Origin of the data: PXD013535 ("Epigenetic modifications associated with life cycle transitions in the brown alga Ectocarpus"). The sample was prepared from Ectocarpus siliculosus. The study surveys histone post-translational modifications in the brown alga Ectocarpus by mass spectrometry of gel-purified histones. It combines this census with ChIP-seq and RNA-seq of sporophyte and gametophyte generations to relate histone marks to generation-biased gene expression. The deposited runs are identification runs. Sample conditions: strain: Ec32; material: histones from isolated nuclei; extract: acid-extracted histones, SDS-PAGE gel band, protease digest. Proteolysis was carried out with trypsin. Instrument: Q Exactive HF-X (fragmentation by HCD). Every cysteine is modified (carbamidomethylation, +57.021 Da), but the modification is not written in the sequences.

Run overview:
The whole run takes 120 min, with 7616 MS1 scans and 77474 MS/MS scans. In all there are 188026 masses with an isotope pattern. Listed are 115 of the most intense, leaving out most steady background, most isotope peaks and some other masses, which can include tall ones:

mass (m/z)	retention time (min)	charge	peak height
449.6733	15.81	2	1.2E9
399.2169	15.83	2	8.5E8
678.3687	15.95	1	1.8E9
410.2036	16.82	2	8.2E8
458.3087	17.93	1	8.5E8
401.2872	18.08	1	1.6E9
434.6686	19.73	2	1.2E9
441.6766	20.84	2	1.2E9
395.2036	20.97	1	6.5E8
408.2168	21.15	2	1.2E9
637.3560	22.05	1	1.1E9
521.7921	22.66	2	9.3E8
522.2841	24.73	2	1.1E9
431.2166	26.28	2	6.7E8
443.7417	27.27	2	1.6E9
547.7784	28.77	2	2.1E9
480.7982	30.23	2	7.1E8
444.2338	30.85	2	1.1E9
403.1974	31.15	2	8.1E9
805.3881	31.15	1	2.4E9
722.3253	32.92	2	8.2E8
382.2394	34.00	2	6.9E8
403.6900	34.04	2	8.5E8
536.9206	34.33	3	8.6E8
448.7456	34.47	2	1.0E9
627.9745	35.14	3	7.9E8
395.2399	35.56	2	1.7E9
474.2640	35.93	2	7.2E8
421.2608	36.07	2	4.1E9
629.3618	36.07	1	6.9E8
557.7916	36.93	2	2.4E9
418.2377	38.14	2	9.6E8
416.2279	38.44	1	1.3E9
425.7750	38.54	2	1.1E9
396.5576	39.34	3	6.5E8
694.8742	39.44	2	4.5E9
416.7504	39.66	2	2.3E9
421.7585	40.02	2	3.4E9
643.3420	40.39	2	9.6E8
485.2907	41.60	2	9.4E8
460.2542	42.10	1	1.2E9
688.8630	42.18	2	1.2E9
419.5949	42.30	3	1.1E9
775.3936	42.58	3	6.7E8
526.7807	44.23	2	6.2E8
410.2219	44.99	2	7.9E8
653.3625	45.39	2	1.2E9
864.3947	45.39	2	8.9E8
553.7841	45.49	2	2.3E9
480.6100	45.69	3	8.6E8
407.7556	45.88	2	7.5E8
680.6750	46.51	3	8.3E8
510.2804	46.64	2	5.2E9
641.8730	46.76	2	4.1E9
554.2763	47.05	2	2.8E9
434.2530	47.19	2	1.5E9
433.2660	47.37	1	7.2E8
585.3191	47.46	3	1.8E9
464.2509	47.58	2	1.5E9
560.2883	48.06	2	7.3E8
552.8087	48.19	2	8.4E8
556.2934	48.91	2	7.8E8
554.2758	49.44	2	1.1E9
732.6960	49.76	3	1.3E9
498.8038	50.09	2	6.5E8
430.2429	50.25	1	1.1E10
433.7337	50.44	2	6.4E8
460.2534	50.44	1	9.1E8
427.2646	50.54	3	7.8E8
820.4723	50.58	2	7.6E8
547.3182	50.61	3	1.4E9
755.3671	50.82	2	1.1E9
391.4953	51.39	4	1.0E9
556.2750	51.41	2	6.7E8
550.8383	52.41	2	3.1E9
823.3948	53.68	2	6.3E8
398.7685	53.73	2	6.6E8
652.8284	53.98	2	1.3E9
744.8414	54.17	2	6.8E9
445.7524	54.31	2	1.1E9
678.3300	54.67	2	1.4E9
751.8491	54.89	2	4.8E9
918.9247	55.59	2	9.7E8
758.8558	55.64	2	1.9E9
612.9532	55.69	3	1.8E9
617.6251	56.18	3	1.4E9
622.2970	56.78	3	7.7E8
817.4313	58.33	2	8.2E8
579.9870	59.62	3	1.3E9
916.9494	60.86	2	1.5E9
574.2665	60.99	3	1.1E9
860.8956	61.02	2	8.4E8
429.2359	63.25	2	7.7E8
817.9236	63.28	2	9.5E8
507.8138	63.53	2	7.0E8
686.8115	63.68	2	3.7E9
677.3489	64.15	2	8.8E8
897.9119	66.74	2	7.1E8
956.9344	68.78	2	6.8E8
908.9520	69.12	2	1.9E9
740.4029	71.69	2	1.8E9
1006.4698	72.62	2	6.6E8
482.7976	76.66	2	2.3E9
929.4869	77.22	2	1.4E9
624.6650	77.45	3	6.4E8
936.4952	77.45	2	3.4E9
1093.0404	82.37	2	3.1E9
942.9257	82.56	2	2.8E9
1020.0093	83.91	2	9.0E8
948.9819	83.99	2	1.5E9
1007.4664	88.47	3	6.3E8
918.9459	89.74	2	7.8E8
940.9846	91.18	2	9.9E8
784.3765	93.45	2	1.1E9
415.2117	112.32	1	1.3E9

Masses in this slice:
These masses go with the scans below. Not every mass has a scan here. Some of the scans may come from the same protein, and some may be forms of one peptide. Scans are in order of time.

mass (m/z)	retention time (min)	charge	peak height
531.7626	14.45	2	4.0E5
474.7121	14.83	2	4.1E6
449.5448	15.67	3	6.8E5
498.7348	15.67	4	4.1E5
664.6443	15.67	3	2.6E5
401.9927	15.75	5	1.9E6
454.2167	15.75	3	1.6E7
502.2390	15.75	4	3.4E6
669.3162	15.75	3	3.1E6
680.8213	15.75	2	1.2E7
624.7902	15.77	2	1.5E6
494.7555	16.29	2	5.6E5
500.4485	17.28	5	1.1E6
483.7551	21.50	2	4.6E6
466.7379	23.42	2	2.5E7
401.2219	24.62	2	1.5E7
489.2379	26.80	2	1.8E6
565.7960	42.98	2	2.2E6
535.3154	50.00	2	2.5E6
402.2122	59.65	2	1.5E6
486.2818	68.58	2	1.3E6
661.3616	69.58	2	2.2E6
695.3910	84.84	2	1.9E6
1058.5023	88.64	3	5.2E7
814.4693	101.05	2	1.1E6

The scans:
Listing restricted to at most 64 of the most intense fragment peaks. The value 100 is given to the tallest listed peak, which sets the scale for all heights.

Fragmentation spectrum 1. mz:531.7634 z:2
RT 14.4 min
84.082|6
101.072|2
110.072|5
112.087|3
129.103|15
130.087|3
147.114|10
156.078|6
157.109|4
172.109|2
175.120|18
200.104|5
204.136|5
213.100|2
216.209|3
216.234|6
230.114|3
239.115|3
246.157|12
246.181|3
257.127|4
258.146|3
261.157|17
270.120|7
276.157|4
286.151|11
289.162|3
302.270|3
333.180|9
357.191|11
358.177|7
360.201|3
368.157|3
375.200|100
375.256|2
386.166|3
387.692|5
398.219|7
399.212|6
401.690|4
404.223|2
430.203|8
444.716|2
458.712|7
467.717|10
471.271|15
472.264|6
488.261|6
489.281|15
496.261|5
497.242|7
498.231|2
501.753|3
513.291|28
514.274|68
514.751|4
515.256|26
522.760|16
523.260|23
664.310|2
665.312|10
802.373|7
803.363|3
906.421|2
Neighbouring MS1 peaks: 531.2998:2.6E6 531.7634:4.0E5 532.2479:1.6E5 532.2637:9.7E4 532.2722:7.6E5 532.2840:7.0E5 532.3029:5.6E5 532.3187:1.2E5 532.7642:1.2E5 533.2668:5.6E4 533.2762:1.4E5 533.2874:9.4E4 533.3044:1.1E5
Hits: {"GGAGRHEHGGK": "99%"}
Source protein: Uncharacterized protein (Esi_0020_0174, D8LI04)
Fragment ions:
  523.260 p-17^2+
  261.157 y_3
  522.760 p-18^2+
  129.103 y_1-18
  147.114 y_1
  665.312 b_7
  430.203 b_9^2+
  398.219 y_4
  458.712 b_10^2+
  802.373 b_8
  399.212 b_5
  84.082 Imm-K-17
  204.136 y_2
  110.072 Imm-H
  401.690 b_8^2+
  112.087 Imm-R-17
  130.087 y_1-17
  664.310 y_6

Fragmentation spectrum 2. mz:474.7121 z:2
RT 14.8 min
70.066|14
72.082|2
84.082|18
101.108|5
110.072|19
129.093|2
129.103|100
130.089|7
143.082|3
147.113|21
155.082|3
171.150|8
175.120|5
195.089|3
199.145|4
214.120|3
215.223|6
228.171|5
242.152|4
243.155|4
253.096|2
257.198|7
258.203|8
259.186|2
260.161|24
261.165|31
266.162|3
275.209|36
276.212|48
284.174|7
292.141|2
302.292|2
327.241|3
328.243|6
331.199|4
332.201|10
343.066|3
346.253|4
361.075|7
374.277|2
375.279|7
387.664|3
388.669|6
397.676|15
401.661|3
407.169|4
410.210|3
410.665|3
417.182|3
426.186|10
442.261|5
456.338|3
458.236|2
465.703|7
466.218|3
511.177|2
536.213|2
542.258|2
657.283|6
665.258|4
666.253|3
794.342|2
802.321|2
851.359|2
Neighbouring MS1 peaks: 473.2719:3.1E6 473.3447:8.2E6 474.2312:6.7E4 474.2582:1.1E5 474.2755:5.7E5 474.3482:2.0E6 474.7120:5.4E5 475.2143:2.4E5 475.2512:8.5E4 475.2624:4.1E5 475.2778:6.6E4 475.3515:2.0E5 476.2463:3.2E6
Hits: {"PGHDEEHK": "99%"}
Source protein: Uncharacterized protein (Esi_0020_0174, D8LI04)
Fragment ions:
  129.103 y_1-18
  147.113 y_1
  110.072 Imm-H
  84.082 Imm-K-17
  397.676 y_6^2+
  70.066 Imm-P
  426.186 y_7^2+
  284.174 y_2
  130.089 y_1-17
  465.703 p-18^2+
  388.669 y_6-18^2+
  657.283 y_5
  101.108 Imm-K
  665.258 b_6
  407.169 b_4
  417.182 y_7-18^2+
  155.082 b_2
  266.162 y_2-18
  401.661 b_7^2+
  292.141 b_3
  511.177 int. HDEE
  802.321 b_7
  536.213 b_5
  542.258 y_4
  851.359 y_7
  794.342 y_6

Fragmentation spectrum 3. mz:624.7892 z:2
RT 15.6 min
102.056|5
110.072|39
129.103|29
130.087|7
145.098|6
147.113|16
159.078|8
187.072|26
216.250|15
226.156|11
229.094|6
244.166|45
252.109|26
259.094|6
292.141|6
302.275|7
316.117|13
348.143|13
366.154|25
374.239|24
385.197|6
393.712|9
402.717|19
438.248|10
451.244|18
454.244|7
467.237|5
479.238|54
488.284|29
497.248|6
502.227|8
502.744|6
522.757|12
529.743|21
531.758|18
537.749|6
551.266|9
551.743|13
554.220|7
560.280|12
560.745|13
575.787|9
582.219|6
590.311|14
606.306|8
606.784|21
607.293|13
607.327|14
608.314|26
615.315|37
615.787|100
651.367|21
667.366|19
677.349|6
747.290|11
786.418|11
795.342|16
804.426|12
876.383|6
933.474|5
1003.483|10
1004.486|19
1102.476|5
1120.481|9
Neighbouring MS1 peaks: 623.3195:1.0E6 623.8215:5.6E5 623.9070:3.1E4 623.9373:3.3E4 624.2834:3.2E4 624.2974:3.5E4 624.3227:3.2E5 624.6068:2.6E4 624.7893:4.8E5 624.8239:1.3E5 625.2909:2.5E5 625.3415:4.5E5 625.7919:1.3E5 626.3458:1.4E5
Hits: {"GEEEHGRP(+15.99)GHK": "65%", "GEEEHGRPGH(+15.99)K": "10%", "other": "25%"}
The doubt is over which residue is modified.
Source protein: Uncharacterized protein (Esi_0020_0174, D8LI04), if the peptide is right
Fragment ions (best match):
  615.787 p-18^2+
  110.072 Imm-H
  129.103 y_1-18
  187.072 b_2
  402.717 y_7^2+
  667.366 y_6
  531.758 y_9^2+
  147.113 y_1
  795.342 b_7
  551.743 b_10^2+
  316.117 b_3
  804.426 y_7
  522.757 y_9-18^2+
  159.078 a_2
  130.087 y_1-17
  454.244 y_4
  554.220 a_5
  582.219 b_5
  933.474 y_8
  467.237 y_8^2+
  102.056 Imm-E
  1102.476 b_10

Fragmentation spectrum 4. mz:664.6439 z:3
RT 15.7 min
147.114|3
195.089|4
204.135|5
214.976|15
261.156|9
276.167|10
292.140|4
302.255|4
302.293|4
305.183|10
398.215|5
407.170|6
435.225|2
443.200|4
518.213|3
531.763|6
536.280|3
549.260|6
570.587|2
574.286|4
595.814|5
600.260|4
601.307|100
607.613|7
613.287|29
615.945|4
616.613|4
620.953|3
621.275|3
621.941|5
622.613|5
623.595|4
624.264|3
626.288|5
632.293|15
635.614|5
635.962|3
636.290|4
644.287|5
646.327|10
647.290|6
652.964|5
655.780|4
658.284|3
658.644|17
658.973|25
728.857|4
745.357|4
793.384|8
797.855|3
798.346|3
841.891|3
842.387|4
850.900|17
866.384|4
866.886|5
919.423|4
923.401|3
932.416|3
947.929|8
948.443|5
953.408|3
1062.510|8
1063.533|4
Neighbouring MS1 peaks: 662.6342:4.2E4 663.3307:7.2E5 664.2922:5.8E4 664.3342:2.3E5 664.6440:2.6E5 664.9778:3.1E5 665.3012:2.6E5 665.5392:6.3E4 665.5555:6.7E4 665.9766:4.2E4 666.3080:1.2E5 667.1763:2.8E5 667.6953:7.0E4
Against scan 1, the neutral mass is about 929.40 Da heavier. Shared peaks include that scan's y_1, y_2, y_3 and y_4. Shifted by that mass, divided by the ion's charge: scan 1's b_8^2+ to 866.384 (b_16^2+ here), b_10^2+ to 923.401 (b_18^2+ here).
Hits: {"PGHDEEHKGGAGRHEHGGK": "99%"}
Source protein: Uncharacterized protein (Esi_0020_0174, D8LI04)
Fragment ions:
  613.287 y_17^3+
  658.973 p-17^3+
  850.900 y_16^2+
  658.644 p-18^3+
  632.293 y_18^3+
  261.156 y_3
  947.929 y_18^2+
  793.384 y_15^2+
  1062.510 y_11
  531.763 y_11^2+
  647.290 y_6-17
  407.170 b_4
  866.886 b_16^2+ M+1
  595.814 y_12^2+
  204.135 y_2
  398.215 y_4
  728.857 y_14^2+
  292.140 b_3
  919.423 y_17^2+
  866.384 b_16^2+
  842.387 y_16-17^2+
  147.114 y_1
  841.891 y_16-18^2+
  923.401 b_18^2+
  797.855 b_15^2+

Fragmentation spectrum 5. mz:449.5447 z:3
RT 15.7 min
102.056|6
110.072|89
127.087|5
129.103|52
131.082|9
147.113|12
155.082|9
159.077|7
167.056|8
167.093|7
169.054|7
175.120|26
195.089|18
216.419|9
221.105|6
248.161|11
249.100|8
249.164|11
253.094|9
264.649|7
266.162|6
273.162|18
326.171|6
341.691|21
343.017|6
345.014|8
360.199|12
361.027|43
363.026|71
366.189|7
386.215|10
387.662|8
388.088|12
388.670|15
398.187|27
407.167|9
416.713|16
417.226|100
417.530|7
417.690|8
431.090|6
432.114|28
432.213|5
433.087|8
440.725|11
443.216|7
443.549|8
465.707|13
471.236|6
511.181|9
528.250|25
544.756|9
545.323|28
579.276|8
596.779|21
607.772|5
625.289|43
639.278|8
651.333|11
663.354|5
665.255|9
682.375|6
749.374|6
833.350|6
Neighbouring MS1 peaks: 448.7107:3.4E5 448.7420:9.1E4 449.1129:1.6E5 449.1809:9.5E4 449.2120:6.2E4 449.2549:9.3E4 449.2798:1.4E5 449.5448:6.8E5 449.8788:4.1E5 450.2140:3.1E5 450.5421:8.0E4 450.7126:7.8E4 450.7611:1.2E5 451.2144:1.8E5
Relative to scan 2, this peptide measures about 398.20 Da heavier. Shared peaks include that scan's b_2, b_4 and b_6. Moved by the same mass, divided by the ion's charge: scan 2's y_1 to 545.323 (y_6 here), y_2 to 682.375 (y_7 here), y_6^2+ to 596.779 (y_11^2+ here), y_7^2+ to 625.289 (y_12^2+ here).
Hits: {"PGHDEEHKGGAGR": "99%"}
Source protein: Uncharacterized protein (Esi_0020_0174, D8LI04)
Fragment ions:
  417.226 y_5
  110.072 Imm-H
  625.289 y_12^2+
  545.323 y_6
  398.187 y_11^3+
  175.120 y_1
  528.250 y_10^2+
  596.779 y_11^2+
  341.691 y_7^2+
  195.089 int. GH
  273.162 y_6^2+
  465.707 b_8^2+
  360.199 y_4
  407.167 b_4
  155.082 b_2
  253.094 int. HD
  511.181 int. HDEE
  665.255 b_6
  443.549 p-18^3+
  167.093 int. GH-28
  264.649 y_6-17^2+
  266.162 int. HK
  682.375 y_7
  102.056 Imm-E
  127.087 a_2

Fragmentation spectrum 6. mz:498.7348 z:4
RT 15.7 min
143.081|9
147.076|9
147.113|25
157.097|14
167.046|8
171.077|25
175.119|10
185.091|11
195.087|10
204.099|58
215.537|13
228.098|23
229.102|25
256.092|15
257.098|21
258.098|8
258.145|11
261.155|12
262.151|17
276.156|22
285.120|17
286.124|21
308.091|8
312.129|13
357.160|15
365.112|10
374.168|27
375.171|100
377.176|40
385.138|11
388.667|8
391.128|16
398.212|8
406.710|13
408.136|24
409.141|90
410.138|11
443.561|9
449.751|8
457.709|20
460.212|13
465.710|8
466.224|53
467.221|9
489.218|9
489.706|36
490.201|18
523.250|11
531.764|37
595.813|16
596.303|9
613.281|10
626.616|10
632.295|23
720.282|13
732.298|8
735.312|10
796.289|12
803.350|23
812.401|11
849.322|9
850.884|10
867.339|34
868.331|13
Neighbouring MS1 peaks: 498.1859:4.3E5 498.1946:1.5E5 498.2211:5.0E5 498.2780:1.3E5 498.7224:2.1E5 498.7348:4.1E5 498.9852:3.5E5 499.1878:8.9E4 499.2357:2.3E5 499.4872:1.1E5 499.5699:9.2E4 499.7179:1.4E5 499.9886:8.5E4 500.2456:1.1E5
Same neutral mass as scan 4, at another charge and at about the same time. Recurring here: that scan's y_1, y_3, y_4, y_11^2+, y_12^2+, y_16^2+, y_17^3+ and y_18^3+.
Hits: {"PGHDEEHKGGAGRHEHGGK": "99%"}
Source protein: Uncharacterized protein (Esi_0020_0174, D8LI04)
Fragment ions:
  466.224 y_9-17^2+
  531.764 y_11^2+
  147.113 y_1
  632.295 y_18^3+
  595.813 y_12^2+
  261.155 y_3
  523.250 y_11-17^2+
  850.884 y_16^2+
  613.281 y_17^3+
  489.218 b_14^3+
  465.710 b_8^2+
  398.212 y_4

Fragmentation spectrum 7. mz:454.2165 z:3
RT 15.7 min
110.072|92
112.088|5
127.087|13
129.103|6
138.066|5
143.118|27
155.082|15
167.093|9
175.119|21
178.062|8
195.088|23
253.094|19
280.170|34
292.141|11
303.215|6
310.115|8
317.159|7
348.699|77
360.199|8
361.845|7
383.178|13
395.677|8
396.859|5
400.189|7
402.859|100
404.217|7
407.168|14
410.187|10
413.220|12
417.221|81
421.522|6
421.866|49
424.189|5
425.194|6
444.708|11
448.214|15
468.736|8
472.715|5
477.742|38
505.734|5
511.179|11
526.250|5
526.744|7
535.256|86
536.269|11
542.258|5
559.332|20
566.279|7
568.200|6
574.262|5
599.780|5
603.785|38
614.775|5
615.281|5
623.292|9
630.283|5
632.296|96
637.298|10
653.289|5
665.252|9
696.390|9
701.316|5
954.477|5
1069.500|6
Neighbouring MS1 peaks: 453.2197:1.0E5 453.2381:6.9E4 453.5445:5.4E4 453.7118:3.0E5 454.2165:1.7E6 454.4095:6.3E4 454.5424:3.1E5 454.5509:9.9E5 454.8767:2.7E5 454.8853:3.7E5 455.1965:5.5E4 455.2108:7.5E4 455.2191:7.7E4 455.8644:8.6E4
Relative to scan 5, the neutral mass is about 14.02 Da heavier. The peaks in common include that scan's b_2, b_4, b_6, y_1, y_4 and y_5. Moved by the same mass, divided by the ion's charge: scan 5's b_8^2+ to 472.715, y_6 to 559.332, y_6^2+ to 280.170, y_7 to 696.390, y_7^2+ to 348.699.
Hits: {"PGHDEEHK(+14.02)GGAGR": "90%"}
Source protein: Uncharacterized protein (Esi_0020_0174, D8LI04)
Fragment ions:
  402.859 y_11^3+
  632.296 y_12^2+
  110.072 Imm-H
  535.256 y_10^2+
  417.221 y_5
  348.699 y_7^2+
  421.866 y_12^3+
  477.742 y_9^2+
  603.785 y_11^2+
  280.170 y_6^2+
  195.088 int. GH
  175.119 y_1
  559.332 y_6
  253.094 int. HD
  448.214 p-18^3+
  155.082 b_2
  407.168 b_4
  127.087 a_2
  413.220 y_8^2+
  511.179 int. HDEE
  292.141 b_3
  623.292 y_12-18^2+
  696.390 y_7
  665.252 b_6
  167.093 int. GH-28
  468.736 y_9-18^2+
  360.199 y_4
  310.115 int. GHD
  526.744 y_10-17^2+
  404.217 y_8-18^2+
  1069.500 y_10
  472.715 b_8^2+
  112.088 Imm-R-17
  954.477 y_9
  526.250 y_10-18^2+

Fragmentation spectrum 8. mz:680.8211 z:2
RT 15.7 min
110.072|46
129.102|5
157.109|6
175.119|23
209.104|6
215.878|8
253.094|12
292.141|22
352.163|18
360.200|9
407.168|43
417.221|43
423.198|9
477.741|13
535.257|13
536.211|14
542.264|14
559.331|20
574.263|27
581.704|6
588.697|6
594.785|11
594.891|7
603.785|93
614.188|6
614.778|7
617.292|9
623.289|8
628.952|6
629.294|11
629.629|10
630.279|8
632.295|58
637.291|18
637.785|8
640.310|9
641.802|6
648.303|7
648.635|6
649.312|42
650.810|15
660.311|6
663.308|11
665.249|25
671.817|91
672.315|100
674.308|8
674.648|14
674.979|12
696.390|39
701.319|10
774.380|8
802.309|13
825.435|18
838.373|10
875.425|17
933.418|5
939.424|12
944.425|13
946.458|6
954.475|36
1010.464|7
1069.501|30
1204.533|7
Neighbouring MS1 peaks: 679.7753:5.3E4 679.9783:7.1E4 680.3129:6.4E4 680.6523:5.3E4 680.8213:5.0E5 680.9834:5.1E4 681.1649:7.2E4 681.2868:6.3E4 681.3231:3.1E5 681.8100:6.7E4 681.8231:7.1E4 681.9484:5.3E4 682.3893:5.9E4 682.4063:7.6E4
Same neutral mass as scan 7, in a different charge state and at about the same time. The peaks in common include scan 7's y_6, y_7, y_9, y_9^2+, y_10, y_10^2+, y_11^2+ and y_12^2+.
Hits: {"PGHDEEHK(+14.02)GGAGR": "90%"}
Source protein: Uncharacterized protein (Esi_0020_0174, D8LI04)
Fragment ions:
  672.315 p-17^2+
  603.785 y_11^2+
  671.817 p-18^2+
  632.295 y_12^2+
  110.072 Imm-H
  417.221 y_5
  407.168 b_4
  696.390 y_7
  954.475 y_9
  1069.501 y_10
  665.249 b_6
  175.119 y_1
  292.141 b_3
  559.331 y_6
  825.435 y_8
  536.211 b_5
  944.425 b_8
  535.257 y_10^2+
  477.741 y_9^2+
  802.309 b_7
  253.094 int. HD
  594.785 y_11-18^2+
  360.200 y_4
  623.289 y_12-18^2+
  157.109 y_1-18

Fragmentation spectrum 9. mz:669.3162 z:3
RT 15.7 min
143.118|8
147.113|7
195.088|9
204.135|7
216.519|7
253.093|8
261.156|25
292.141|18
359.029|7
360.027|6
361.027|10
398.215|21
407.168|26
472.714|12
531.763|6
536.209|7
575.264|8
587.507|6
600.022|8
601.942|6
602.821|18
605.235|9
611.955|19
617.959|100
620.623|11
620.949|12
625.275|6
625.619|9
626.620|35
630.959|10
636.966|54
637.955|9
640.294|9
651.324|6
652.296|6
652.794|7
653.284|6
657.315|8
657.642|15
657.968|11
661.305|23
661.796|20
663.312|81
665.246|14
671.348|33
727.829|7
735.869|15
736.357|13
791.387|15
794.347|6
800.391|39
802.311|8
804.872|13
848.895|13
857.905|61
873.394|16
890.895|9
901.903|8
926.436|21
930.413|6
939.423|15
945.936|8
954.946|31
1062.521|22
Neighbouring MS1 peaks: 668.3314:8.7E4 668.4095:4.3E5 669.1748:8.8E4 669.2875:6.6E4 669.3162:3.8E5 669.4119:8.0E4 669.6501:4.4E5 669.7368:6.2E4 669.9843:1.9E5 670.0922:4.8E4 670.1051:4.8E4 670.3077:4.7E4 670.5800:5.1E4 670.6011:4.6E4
Relative to scan 6, the neutral mass is about 14.02 Da heavier. Recurring here: scan 6's y_1, y_3, y_4 and y_11^2+. Moved by the same mass, divided by the ion's charge: scan 6's b_8^2+ to 472.714, y_12^2+ to 602.821, y_16^2+ to 857.905, y_17^3+ to 617.959, y_18^3+ to 636.966.
Hits: {"PGHDEEHK(+14.02)GGAGRHEHGGK": "90%"}
Source protein: Uncharacterized protein (Esi_0020_0174, D8LI04)
Fragment ions:
  617.959 y_17^3+
  663.312 p-18^3+
  857.905 y_16^2+
  636.966 y_18^3+
  800.391 y_15^2+
  671.348 y_13^2+
  954.946 y_18^2+
  407.168 b_4
  261.156 y_3
  1062.521 y_11
  926.436 y_17^2+
  398.215 y_4
  292.141 b_3
  602.821 y_12^2+
  873.394 b_16^2+
  791.387 y_15-18^2+
  735.869 y_14^2+
  665.246 b_6
  804.872 b_15^2+
  848.895 y_16-18^2+
  472.714 b_8^2+
  195.088 int. GH
  945.936 y_18-18^2+
  901.903 b_17^2+
  802.311 b_7
  253.093 int. HD
  204.135 y_2
  536.209 b_5
  147.113 y_1
  930.413 b_18^2+
  531.763 y_11^2+

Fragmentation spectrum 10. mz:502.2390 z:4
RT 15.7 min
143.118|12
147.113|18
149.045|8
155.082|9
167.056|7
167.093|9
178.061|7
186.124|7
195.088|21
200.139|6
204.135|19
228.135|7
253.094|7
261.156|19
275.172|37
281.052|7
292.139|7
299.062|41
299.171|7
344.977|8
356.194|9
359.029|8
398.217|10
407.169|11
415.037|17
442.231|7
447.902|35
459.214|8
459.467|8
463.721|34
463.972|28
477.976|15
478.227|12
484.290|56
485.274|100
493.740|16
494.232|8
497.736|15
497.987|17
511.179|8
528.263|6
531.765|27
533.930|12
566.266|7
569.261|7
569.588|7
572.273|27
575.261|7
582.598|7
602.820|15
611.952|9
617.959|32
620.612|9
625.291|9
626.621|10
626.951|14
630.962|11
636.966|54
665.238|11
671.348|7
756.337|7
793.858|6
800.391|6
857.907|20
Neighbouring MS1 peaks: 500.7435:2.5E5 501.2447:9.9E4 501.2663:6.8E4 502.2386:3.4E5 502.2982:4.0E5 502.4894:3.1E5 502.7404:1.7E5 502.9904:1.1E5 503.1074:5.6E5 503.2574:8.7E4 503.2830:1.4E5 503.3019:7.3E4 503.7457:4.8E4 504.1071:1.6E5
The same neutral mass as scan 9, at another charge and at about the same time. Recurring here: scan 9's y_4, y_11^2+, y_12^2+, y_13^2+, y_15^2+, y_16^2+, y_17^3+ and y_18^3+.
Hits: {"PGHDEEHK(+14.02)GGAGRHEHGGK": "85%", "other": "15%"}
Source protein: Uncharacterized protein (Esi_0020_0174, D8LI04)
Fragment ions:
  636.966 y_18^3+
  447.902 y_13^3+
  463.721 y_17^4+
  617.959 y_17^3+
  463.972 y_17^4+ M+1
  572.273 y_16^3+
  531.765 y_11^2+
  857.907 y_16^2+
  204.135 y_2
  261.156 y_3
  147.113 y_1
  497.987 p-17^4+
  477.976 y_18^4+
  602.820 y_12^2+
  497.736 p-18^4+
  478.227 y_18^4+ M+1
  533.930 y_15^3+
  407.169 b_4
  398.217 y_4
  155.082 b_2
  620.612 b_18^3+
  511.179 int. HDEE
  671.348 y_13^2+
  292.139 b_3
  582.598 b_16^3+
  186.124 y_2-18
  800.391 y_15^2+

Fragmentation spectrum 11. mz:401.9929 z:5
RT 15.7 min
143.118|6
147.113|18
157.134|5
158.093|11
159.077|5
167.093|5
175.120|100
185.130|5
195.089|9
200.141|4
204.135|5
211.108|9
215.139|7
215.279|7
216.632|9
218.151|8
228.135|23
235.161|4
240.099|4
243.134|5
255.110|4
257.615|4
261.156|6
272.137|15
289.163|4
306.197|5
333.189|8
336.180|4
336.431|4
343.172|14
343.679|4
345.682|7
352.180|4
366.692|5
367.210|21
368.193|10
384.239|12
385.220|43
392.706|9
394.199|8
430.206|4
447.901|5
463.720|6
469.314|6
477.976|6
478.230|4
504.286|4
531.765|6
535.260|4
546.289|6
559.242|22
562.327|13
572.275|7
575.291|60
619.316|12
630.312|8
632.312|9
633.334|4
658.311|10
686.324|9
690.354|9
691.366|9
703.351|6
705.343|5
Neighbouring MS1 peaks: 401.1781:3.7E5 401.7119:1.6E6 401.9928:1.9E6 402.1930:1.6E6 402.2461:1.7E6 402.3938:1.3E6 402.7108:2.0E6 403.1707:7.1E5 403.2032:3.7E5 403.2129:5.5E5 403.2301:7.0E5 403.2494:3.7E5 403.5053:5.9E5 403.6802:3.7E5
Hits: {"PGHDEEHK(+14.02)GGAGRHEHGGK": "15%", "PGHD(+14.02)EEHKGGAGRHEHGGK": "10%", "PGHDE(+14.02)EHKGGAGRHEHGGK": "5%", "PGHDEE(+14.02)HKGGAGRHEHGGK": "5%", "other": "65%"}
The doubt is over which residue is modified.
Source protein: Uncharacterized protein (Esi_0020_0174, D8LI04), if the peptide is right
Fragment ions (best match):
  147.113 y_1
  572.275 y_16^3+
  261.156 y_3
  531.765 y_11^2+
  447.901 y_13^3+
  204.135 y_2

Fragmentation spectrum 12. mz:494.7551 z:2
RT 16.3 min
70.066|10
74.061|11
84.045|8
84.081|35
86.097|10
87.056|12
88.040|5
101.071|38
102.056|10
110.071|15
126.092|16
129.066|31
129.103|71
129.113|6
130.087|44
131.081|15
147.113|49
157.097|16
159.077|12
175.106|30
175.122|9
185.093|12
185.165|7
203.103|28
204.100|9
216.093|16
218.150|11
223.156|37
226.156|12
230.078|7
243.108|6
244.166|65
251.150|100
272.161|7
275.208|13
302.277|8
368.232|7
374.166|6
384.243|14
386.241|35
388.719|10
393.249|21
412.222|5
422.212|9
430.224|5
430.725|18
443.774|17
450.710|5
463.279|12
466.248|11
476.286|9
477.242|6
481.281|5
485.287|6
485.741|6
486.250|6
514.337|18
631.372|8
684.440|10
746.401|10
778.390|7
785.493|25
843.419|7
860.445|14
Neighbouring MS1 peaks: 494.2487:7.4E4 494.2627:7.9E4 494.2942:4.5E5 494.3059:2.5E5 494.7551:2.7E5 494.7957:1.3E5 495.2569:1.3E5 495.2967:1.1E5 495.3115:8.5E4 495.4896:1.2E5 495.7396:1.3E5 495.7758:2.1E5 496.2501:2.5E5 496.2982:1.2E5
Hits: {"GANDDQIKK": "85%", "other": "15%"}
Source protein: Heat shock protein 40 like protein (Esi_0010_0004, D8LBV6)
Fragment ions:
  129.103 y_1-18
  147.113 y_1
  130.087 y_1-17
  101.071 a_2
  84.081 Imm-K-17
  129.066 b_2
  430.725 y_7^2+
  860.445 y_7
  275.208 y_2
  87.056 Imm-N
  466.248 y_8^2+
  746.401 y_6
  86.097 Imm-L/I
  422.212 y_7-17^2+
  631.372 y_5
  84.045 Imm-Q-17
  843.419 y_7-17
  486.250 p-17^2+
  243.108 b_3
  88.040 Imm-D

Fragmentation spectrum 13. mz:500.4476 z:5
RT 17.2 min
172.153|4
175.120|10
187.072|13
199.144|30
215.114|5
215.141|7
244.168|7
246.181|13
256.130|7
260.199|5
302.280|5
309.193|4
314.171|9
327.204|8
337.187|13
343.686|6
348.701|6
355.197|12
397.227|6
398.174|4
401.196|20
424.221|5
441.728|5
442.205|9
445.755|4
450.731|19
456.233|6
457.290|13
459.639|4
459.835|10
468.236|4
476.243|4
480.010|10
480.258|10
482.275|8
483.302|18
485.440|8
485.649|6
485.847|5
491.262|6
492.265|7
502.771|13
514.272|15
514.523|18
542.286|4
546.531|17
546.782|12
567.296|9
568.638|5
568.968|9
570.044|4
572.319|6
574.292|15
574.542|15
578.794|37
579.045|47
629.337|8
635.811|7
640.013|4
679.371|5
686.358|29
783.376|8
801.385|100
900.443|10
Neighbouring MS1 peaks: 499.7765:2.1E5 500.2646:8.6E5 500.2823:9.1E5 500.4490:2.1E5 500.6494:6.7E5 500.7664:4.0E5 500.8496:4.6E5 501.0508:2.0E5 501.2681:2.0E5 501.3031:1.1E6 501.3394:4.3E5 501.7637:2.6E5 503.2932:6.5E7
Hits: {"GEEEHGRPGHK(+14.02)HEGGPPPGGRPGR": "15%", "GEEEHGR(+14.02)PGHKHEGGPPPGGRPGR": "10%", "GEE(+14.02)EHGRPGHKHEGGPPPGGRPGR": "5%", "GEEE(+14.02)HGRPGHKHEGGPPPGGRPGR": "5%", "other": "65%"}
The doubt is over which residue is modified.
Source protein: Uncharacterized protein (Esi_0020_0174, D8LI04), if the peptide is right
Fragment ions (best match):
  502.771 y_11^2+
  187.072 b_2
  175.120 y_1
  567.296 y_12^2+
  568.968 y_17^3+ M+1
  397.227 y_8^2+
  348.701 y_7^2+
  215.114 y_2-17
  568.638 y_17^3+
  424.221 y_13^3+
  679.371 y_7-17
  398.174 b_7^2+
  445.755 y_9^2+

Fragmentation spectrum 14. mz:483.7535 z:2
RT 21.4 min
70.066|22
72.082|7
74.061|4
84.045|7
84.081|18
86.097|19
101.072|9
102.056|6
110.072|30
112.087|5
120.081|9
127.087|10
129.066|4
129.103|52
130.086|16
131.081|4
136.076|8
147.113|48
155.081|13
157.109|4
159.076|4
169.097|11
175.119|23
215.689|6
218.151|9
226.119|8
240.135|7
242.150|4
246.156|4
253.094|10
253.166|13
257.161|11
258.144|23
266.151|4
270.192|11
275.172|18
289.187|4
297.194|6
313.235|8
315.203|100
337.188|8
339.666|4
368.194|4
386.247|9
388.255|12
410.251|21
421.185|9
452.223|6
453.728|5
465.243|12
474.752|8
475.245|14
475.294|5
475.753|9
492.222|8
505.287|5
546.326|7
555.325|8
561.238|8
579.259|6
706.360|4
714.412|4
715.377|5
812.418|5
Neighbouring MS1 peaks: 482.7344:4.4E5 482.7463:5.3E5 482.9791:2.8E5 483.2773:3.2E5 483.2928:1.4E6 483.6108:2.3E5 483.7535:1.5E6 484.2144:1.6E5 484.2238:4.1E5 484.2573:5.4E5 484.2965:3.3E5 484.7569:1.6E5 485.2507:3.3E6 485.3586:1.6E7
Hits: {"HDSPLQAAK": "75%", "other": "25%"}
Source protein: Nudix hydrolase domain-containing protein (Esi_0073_0074, D7G6B3), if the peptide is right
Fragment ions:
  129.103 y_1-18
  147.113 y_1
  110.072 Imm-H
  70.066 Imm-P
  86.097 Imm-L/I
  84.081 Imm-K-17
  130.086 y_1-17
  475.245 p-17^2+
  253.094 b_2
  101.072 Imm-Q
  218.151 y_2
  474.752 p-18^2+
  84.045 Imm-Q-17
  812.418 y_8-17
  339.666 b_6^2+
  714.412 y_7
  289.187 y_3

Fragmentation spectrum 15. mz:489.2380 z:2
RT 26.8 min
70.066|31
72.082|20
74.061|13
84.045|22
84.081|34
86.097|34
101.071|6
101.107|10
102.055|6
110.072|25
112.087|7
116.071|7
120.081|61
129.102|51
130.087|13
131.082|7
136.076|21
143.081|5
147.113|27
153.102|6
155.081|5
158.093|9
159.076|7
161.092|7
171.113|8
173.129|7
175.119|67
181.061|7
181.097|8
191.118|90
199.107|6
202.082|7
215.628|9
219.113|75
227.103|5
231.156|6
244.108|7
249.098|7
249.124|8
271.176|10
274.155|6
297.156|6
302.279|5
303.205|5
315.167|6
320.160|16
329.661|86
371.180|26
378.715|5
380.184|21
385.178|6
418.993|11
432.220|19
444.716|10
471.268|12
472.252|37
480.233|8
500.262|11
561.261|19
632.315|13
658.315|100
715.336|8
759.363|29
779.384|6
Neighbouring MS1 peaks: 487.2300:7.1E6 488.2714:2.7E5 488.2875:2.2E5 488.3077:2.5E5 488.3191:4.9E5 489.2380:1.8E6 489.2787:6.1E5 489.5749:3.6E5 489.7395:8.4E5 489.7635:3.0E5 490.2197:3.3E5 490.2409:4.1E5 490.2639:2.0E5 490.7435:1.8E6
Hits: {"AFTPEQER": "99%"}
Source protein: Heat shock protein 40 like protein (Esi_0010_0004, D8LBV6)
Fragment ions:
  658.315 y_5
  191.118 a_2
  329.661 y_5^2+
  219.113 b_2
  175.119 y_1
  120.081 Imm-F
  70.066 Imm-P
  759.363 y_6
  371.180 y_6-18^2+
  84.045 Imm-E-18
  380.184 y_6^2+
  561.261 y_4
  432.220 y_3
  320.160 b_3
  74.061 Imm-T
  444.716 y_7-18^2+
  158.093 y_1-17
  480.233 p-18^2+
  249.124 int. FT
  171.113 int. TP-28
  181.097 int. TP-18
  112.087 Imm-R-17
  102.055 Imm-E
  101.071 Imm-Q
  199.107 int. TP
  227.103 int. PE

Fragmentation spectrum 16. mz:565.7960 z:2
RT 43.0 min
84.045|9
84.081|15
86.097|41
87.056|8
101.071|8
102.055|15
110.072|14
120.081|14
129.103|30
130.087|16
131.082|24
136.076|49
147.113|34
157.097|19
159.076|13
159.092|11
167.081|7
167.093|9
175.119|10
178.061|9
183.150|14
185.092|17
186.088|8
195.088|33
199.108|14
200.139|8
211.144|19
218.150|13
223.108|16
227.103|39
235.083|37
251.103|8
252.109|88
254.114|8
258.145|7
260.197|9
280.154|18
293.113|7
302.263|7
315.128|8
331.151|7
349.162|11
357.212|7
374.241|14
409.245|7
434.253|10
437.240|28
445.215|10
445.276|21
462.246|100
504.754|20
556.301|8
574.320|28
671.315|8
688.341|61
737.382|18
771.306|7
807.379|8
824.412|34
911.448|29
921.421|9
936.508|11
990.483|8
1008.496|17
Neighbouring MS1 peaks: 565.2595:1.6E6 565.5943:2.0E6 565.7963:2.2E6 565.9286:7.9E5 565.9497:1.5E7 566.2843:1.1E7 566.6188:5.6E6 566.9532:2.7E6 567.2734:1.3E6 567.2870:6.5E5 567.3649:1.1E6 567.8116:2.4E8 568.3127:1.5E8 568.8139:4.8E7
Hits: no reliable match
Part of the spectrum fits: NHPLPEPSSYEANLK [z=3] - y_1 147.113, b_2 252.109, y_2 260.197, b_3 349.162, y_3 374.241, y_4 445.276, b_4 462.246, y_5 574.320, b_6 688.341, y_6 737.382, y_7 824.412, y_8 911.448, y_9 1008.496

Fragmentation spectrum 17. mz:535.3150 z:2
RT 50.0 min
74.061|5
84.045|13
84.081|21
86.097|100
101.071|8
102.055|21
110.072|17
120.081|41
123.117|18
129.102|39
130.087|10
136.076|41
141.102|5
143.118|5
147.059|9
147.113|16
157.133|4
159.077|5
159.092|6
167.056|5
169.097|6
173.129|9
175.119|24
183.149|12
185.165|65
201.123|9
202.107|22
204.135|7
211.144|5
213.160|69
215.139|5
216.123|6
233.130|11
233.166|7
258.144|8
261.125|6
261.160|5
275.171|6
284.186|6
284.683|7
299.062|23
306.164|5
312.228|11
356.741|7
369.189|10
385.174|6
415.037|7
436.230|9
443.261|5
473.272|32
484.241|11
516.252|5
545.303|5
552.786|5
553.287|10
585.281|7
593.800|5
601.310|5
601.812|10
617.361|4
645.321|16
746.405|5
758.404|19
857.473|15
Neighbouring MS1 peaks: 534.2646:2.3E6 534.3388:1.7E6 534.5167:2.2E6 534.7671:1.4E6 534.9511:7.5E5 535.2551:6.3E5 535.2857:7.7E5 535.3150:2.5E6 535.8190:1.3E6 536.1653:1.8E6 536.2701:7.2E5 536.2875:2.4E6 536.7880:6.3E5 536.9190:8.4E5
Hits: {"VLVLGDPATGK": "99%"}
Source protein: Ras-related protein Rab (Rab32A, D7G389)
Fragment ions:
  86.097 Imm-L/I
  213.160 b_2
  185.165 a_2
  129.102 y_1-18
  473.272 y_5
  84.081 Imm-K-17
  758.404 y_8
  645.321 y_7
  147.113 y_1
  857.473 y_9
  312.228 b_3
  130.087 y_1-17
  204.135 y_2
  385.174 int. DPAT
  74.061 Imm-T

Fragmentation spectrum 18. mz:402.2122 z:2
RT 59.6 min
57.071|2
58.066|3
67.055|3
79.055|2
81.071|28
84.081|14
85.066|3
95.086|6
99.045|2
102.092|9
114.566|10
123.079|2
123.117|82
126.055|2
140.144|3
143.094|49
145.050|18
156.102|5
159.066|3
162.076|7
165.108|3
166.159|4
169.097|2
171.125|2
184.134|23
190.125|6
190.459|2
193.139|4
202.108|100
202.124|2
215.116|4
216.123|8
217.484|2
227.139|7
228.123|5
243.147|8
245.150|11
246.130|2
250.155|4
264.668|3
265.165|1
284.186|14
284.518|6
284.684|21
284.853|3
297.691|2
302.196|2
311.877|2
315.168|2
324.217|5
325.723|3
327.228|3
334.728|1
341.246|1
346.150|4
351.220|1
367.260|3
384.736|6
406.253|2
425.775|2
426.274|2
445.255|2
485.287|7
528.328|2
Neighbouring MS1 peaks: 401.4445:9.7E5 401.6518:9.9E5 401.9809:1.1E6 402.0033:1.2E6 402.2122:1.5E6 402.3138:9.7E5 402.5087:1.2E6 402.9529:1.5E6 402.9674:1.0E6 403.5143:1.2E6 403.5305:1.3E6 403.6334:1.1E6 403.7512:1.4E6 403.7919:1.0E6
Hits: no reliable match

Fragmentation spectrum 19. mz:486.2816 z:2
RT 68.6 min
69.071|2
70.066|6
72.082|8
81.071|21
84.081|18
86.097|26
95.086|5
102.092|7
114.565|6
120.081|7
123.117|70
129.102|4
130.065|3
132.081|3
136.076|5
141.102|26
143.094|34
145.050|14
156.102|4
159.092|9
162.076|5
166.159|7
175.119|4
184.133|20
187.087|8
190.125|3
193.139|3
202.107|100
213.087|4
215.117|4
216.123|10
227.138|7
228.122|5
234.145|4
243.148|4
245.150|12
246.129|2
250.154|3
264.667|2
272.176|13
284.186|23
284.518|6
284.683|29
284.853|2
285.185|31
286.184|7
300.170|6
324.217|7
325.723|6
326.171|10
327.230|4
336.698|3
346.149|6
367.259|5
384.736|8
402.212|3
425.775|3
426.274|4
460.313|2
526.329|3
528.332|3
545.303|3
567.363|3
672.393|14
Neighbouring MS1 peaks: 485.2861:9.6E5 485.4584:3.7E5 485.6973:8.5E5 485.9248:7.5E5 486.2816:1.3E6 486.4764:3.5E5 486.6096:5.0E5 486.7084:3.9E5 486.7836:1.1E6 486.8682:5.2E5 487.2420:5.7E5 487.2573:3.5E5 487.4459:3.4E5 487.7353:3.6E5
Hits: unidentified

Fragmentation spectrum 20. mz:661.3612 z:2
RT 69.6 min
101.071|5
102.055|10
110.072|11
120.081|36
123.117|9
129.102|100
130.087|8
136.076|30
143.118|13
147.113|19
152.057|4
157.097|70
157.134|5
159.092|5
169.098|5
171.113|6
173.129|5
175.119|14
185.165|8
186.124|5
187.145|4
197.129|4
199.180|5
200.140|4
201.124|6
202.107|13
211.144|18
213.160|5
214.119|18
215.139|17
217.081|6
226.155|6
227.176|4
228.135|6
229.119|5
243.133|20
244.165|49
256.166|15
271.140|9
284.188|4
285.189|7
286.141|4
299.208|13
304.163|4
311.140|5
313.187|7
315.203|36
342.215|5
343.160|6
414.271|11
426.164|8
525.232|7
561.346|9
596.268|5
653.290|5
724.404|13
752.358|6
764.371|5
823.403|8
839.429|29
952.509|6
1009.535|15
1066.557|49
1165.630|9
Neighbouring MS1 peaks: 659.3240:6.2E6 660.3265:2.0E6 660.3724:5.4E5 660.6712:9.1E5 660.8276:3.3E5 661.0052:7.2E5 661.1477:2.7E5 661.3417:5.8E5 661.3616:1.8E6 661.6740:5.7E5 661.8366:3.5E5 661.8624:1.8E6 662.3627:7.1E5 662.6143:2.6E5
Hits: {"GVVGGIDYFVAPK": "99%"}
Source protein: Heat shock protein 40 like protein (Esi_0010_0004, D8LBV6)
Fragment ions:
  129.102 a_2
  157.097 b_2
  1066.557 y_10
  244.165 y_2
  315.203 y_3
  120.081 Imm-F
  136.076 Imm-Y
  839.429 y_7
  147.113 y_1
  214.119 int. VGG
  1009.535 y_9
  256.166 b_3
  143.118 int. GI-28
  724.404 y_6
  414.271 y_4
  1165.630 y_11
  130.087 y_1-17
  426.164 int. DYF
  525.232 int. DYFV
  313.187 b_4
  343.160 int. GGID
  226.155 y_2-18
  201.124 int. ID-28
  952.509 y_8
  171.113 int. GI
  228.135 int. GGI
  169.098 int. AP
  229.119 int. ID
  311.140 int. YF
  286.141 int. GID

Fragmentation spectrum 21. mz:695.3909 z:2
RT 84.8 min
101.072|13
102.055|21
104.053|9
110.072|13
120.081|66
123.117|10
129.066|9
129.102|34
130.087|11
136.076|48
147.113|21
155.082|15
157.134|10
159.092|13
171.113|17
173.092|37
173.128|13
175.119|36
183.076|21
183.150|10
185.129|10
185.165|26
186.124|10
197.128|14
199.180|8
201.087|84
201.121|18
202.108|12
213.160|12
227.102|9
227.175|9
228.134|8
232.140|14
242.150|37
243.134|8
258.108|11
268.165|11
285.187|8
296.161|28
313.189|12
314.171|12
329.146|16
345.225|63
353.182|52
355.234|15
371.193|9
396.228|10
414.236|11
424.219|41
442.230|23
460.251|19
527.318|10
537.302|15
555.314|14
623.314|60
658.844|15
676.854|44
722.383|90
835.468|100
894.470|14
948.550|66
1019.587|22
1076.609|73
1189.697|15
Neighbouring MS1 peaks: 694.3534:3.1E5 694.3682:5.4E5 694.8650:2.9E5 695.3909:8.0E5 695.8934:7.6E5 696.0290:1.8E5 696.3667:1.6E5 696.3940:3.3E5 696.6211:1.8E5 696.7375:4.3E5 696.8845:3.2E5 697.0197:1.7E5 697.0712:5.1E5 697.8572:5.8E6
Hits: {"EALGALLVYDIGR": "99%"}
Source protein: Ras-related protein Rab (Rab32A, D7G389)
Fragment ions:
  835.468 y_7
  722.383 y_6
  201.087 b_2
  1076.609 y_10
  948.550 y_8
  345.225 y_3
  623.314 y_5
  353.182 b_4-18
  136.076 Imm-Y
  424.219 b_5-18
  173.092 a_2
  242.150 int. ALG
  175.119 y_1
  296.161 b_3-18
  185.165 int. LV-28
  442.230 b_5
  1019.587 y_9
  183.076 b_2-18
  102.055 a_1
  460.251 y_4
  171.113 int. LG
  355.234 int. LGAL
  1189.697 y_11
  537.302 b_6-18
  232.140 y_2
  555.314 b_6
  101.072 int. GA-28
  213.160 int. LV
  314.171 b_3
  313.189 int. ALGA
  414.236 a_5
  185.129 int. AL
  527.318 a_6
  157.134 int. AL-28
  129.066 int. GA
  227.175 int. LL
  371.193 b_4
  199.180 int. LL-28

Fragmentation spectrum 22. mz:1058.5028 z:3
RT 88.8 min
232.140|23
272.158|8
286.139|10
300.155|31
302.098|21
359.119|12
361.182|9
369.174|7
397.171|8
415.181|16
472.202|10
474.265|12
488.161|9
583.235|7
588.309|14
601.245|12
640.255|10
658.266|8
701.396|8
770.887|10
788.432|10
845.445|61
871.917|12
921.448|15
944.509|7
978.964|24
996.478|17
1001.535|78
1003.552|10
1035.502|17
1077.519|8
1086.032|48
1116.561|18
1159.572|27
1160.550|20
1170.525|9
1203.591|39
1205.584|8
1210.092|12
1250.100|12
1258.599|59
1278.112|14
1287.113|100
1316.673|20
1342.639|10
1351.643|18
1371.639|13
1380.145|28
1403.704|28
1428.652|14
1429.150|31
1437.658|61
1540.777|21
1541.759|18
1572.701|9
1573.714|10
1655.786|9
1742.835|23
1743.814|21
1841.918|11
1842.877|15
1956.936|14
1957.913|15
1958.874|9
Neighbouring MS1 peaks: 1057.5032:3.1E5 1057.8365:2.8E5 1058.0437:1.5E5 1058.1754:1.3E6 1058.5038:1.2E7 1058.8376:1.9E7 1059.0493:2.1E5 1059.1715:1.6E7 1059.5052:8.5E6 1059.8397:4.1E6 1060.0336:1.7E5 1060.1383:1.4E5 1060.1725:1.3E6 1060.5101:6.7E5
Hits: unidentified

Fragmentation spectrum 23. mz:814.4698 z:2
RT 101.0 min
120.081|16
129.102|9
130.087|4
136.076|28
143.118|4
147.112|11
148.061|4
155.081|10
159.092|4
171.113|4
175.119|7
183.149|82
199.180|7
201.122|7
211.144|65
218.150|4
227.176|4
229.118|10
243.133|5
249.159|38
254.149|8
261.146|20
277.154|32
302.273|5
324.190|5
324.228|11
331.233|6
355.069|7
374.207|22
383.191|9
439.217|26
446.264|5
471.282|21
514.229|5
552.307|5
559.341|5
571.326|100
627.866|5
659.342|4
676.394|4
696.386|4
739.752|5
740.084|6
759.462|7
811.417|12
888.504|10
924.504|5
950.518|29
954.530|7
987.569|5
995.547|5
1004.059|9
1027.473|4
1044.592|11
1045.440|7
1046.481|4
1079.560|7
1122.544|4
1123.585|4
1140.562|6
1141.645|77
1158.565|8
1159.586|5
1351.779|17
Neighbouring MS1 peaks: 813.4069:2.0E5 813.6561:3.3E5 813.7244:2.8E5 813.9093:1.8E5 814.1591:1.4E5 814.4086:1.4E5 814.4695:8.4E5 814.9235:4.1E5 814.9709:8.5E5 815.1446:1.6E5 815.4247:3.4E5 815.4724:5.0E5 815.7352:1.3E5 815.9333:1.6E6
Hits: {"LYPLPGVESLLDLAK": "99%"}
Source protein: Heat shock protein 40 like protein (Esi_0010_0004, D8LBV6)
Fragment ions:
  571.326 y_11^2+
  183.149 int. PL-28
  1141.645 y_11
  211.144 int. PL
  249.159 a_2
  277.154 b_2
  136.076 Imm-Y
  374.207 b_3
  1351.779 y_13
  1044.592 y_10
  147.112 y_1
  888.504 y_8
  229.118 int. VE
  155.081 int. PG
  129.102 y_1-18
  383.191 int. PGVE
  254.149 int. PGV
  201.122 y_2-17
  759.462 y_7
  199.180 int. LL-28
  331.233 y_3
  559.341 y_5
  627.866 y_12^2+
  446.264 y_4
  987.569 y_9
  227.176 int. LL
  130.087 y_1-17
  676.394 y_13^2+
  218.150 y_2

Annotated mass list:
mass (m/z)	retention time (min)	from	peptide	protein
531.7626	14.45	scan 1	GGAGRHEHGGK	Uncharacterized protein (D8LI04)
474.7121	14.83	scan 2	PGHDEEHK	Uncharacterized protein (D8LI04)
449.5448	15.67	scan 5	PGHDEEHKGGAGR	Uncharacterized protein (D8LI04)
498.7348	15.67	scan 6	PGHDEEHKGGAGRHEHGGK	Uncharacterized protein (D8LI04)
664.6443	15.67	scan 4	PGHDEEHKGGAGRHEHGGK	Uncharacterized protein (D8LI04)
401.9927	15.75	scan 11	PGHDEEHK(+14.02)GGAGRHEHGGK (only a guess)	Uncharacterized protein (D8LI04), if the peptide is right
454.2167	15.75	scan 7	PGHDEEHK(+14.02)GGAGR	Uncharacterized protein (D8LI04)
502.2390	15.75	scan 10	PGHDEEHK(+14.02)GGAGRHEHGGK	Uncharacterized protein (D8LI04)
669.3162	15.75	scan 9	PGHDEEHK(+14.02)GGAGRHEHGGK	Uncharacterized protein (D8LI04)
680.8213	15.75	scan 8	PGHDEEHK(+14.02)GGAGR	Uncharacterized protein (D8LI04)
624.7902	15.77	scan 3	GEEEHGRP(+15.99)GHK (uncertain)	Uncharacterized protein (D8LI04), if the peptide is right
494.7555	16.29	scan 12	GANDDQIKK	Heat shock protein 40 like protein (D8LBV6)
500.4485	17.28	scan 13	GEEEHGRPGHK(+14.02)HEGGPPPGGRPGR (only a guess)	Uncharacterized protein (D8LI04), if the peptide is right
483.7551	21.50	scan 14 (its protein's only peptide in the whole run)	HDSPLQAAK (uncertain)	Nudix hydrolase domain-containing protein (D7G6B3), if the peptide is right (rests on one peptide)
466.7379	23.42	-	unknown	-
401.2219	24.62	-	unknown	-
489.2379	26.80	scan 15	AFTPEQER	Heat shock protein 40 like protein (D8LBV6)
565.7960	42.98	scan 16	unknown	-
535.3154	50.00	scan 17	VLVLGDPATGK	Rab32A
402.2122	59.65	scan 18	unknown	-
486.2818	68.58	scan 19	unknown	-
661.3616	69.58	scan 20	GVVGGIDYFVAPK	Heat shock protein 40 like protein (D8LBV6)
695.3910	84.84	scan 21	EALGALLVYDIGR	Rab32A
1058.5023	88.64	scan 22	unknown	-
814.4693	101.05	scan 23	LYPLPGVESLLDLAK	Heat shock protein 40 like protein (D8LBV6)

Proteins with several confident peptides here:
- Scans 1, 2, 4, 5, 6, 7, 8, 9 and 10: 4 peptides of Uncharacterized protein (Esi_0020_0174, D8LI04). These scans cover residues 2-20 of its 142 residues. Scans 3, 11 and 13 may belong here too.
- Scans 12, 15, 20 and 23: 4 peptides of Heat shock protein 40 like protein (Esi_0010_0004, D8LBV6). These scans cover residues 40-54, 119-126, 148-156 and 329-341 of its 397 residues.
- Scans 17 and 21: 2 peptides of Ras-related protein Rab (Rab32A, D7G389). These scans cover residues 82-92 and 151-163 of its 276 residues.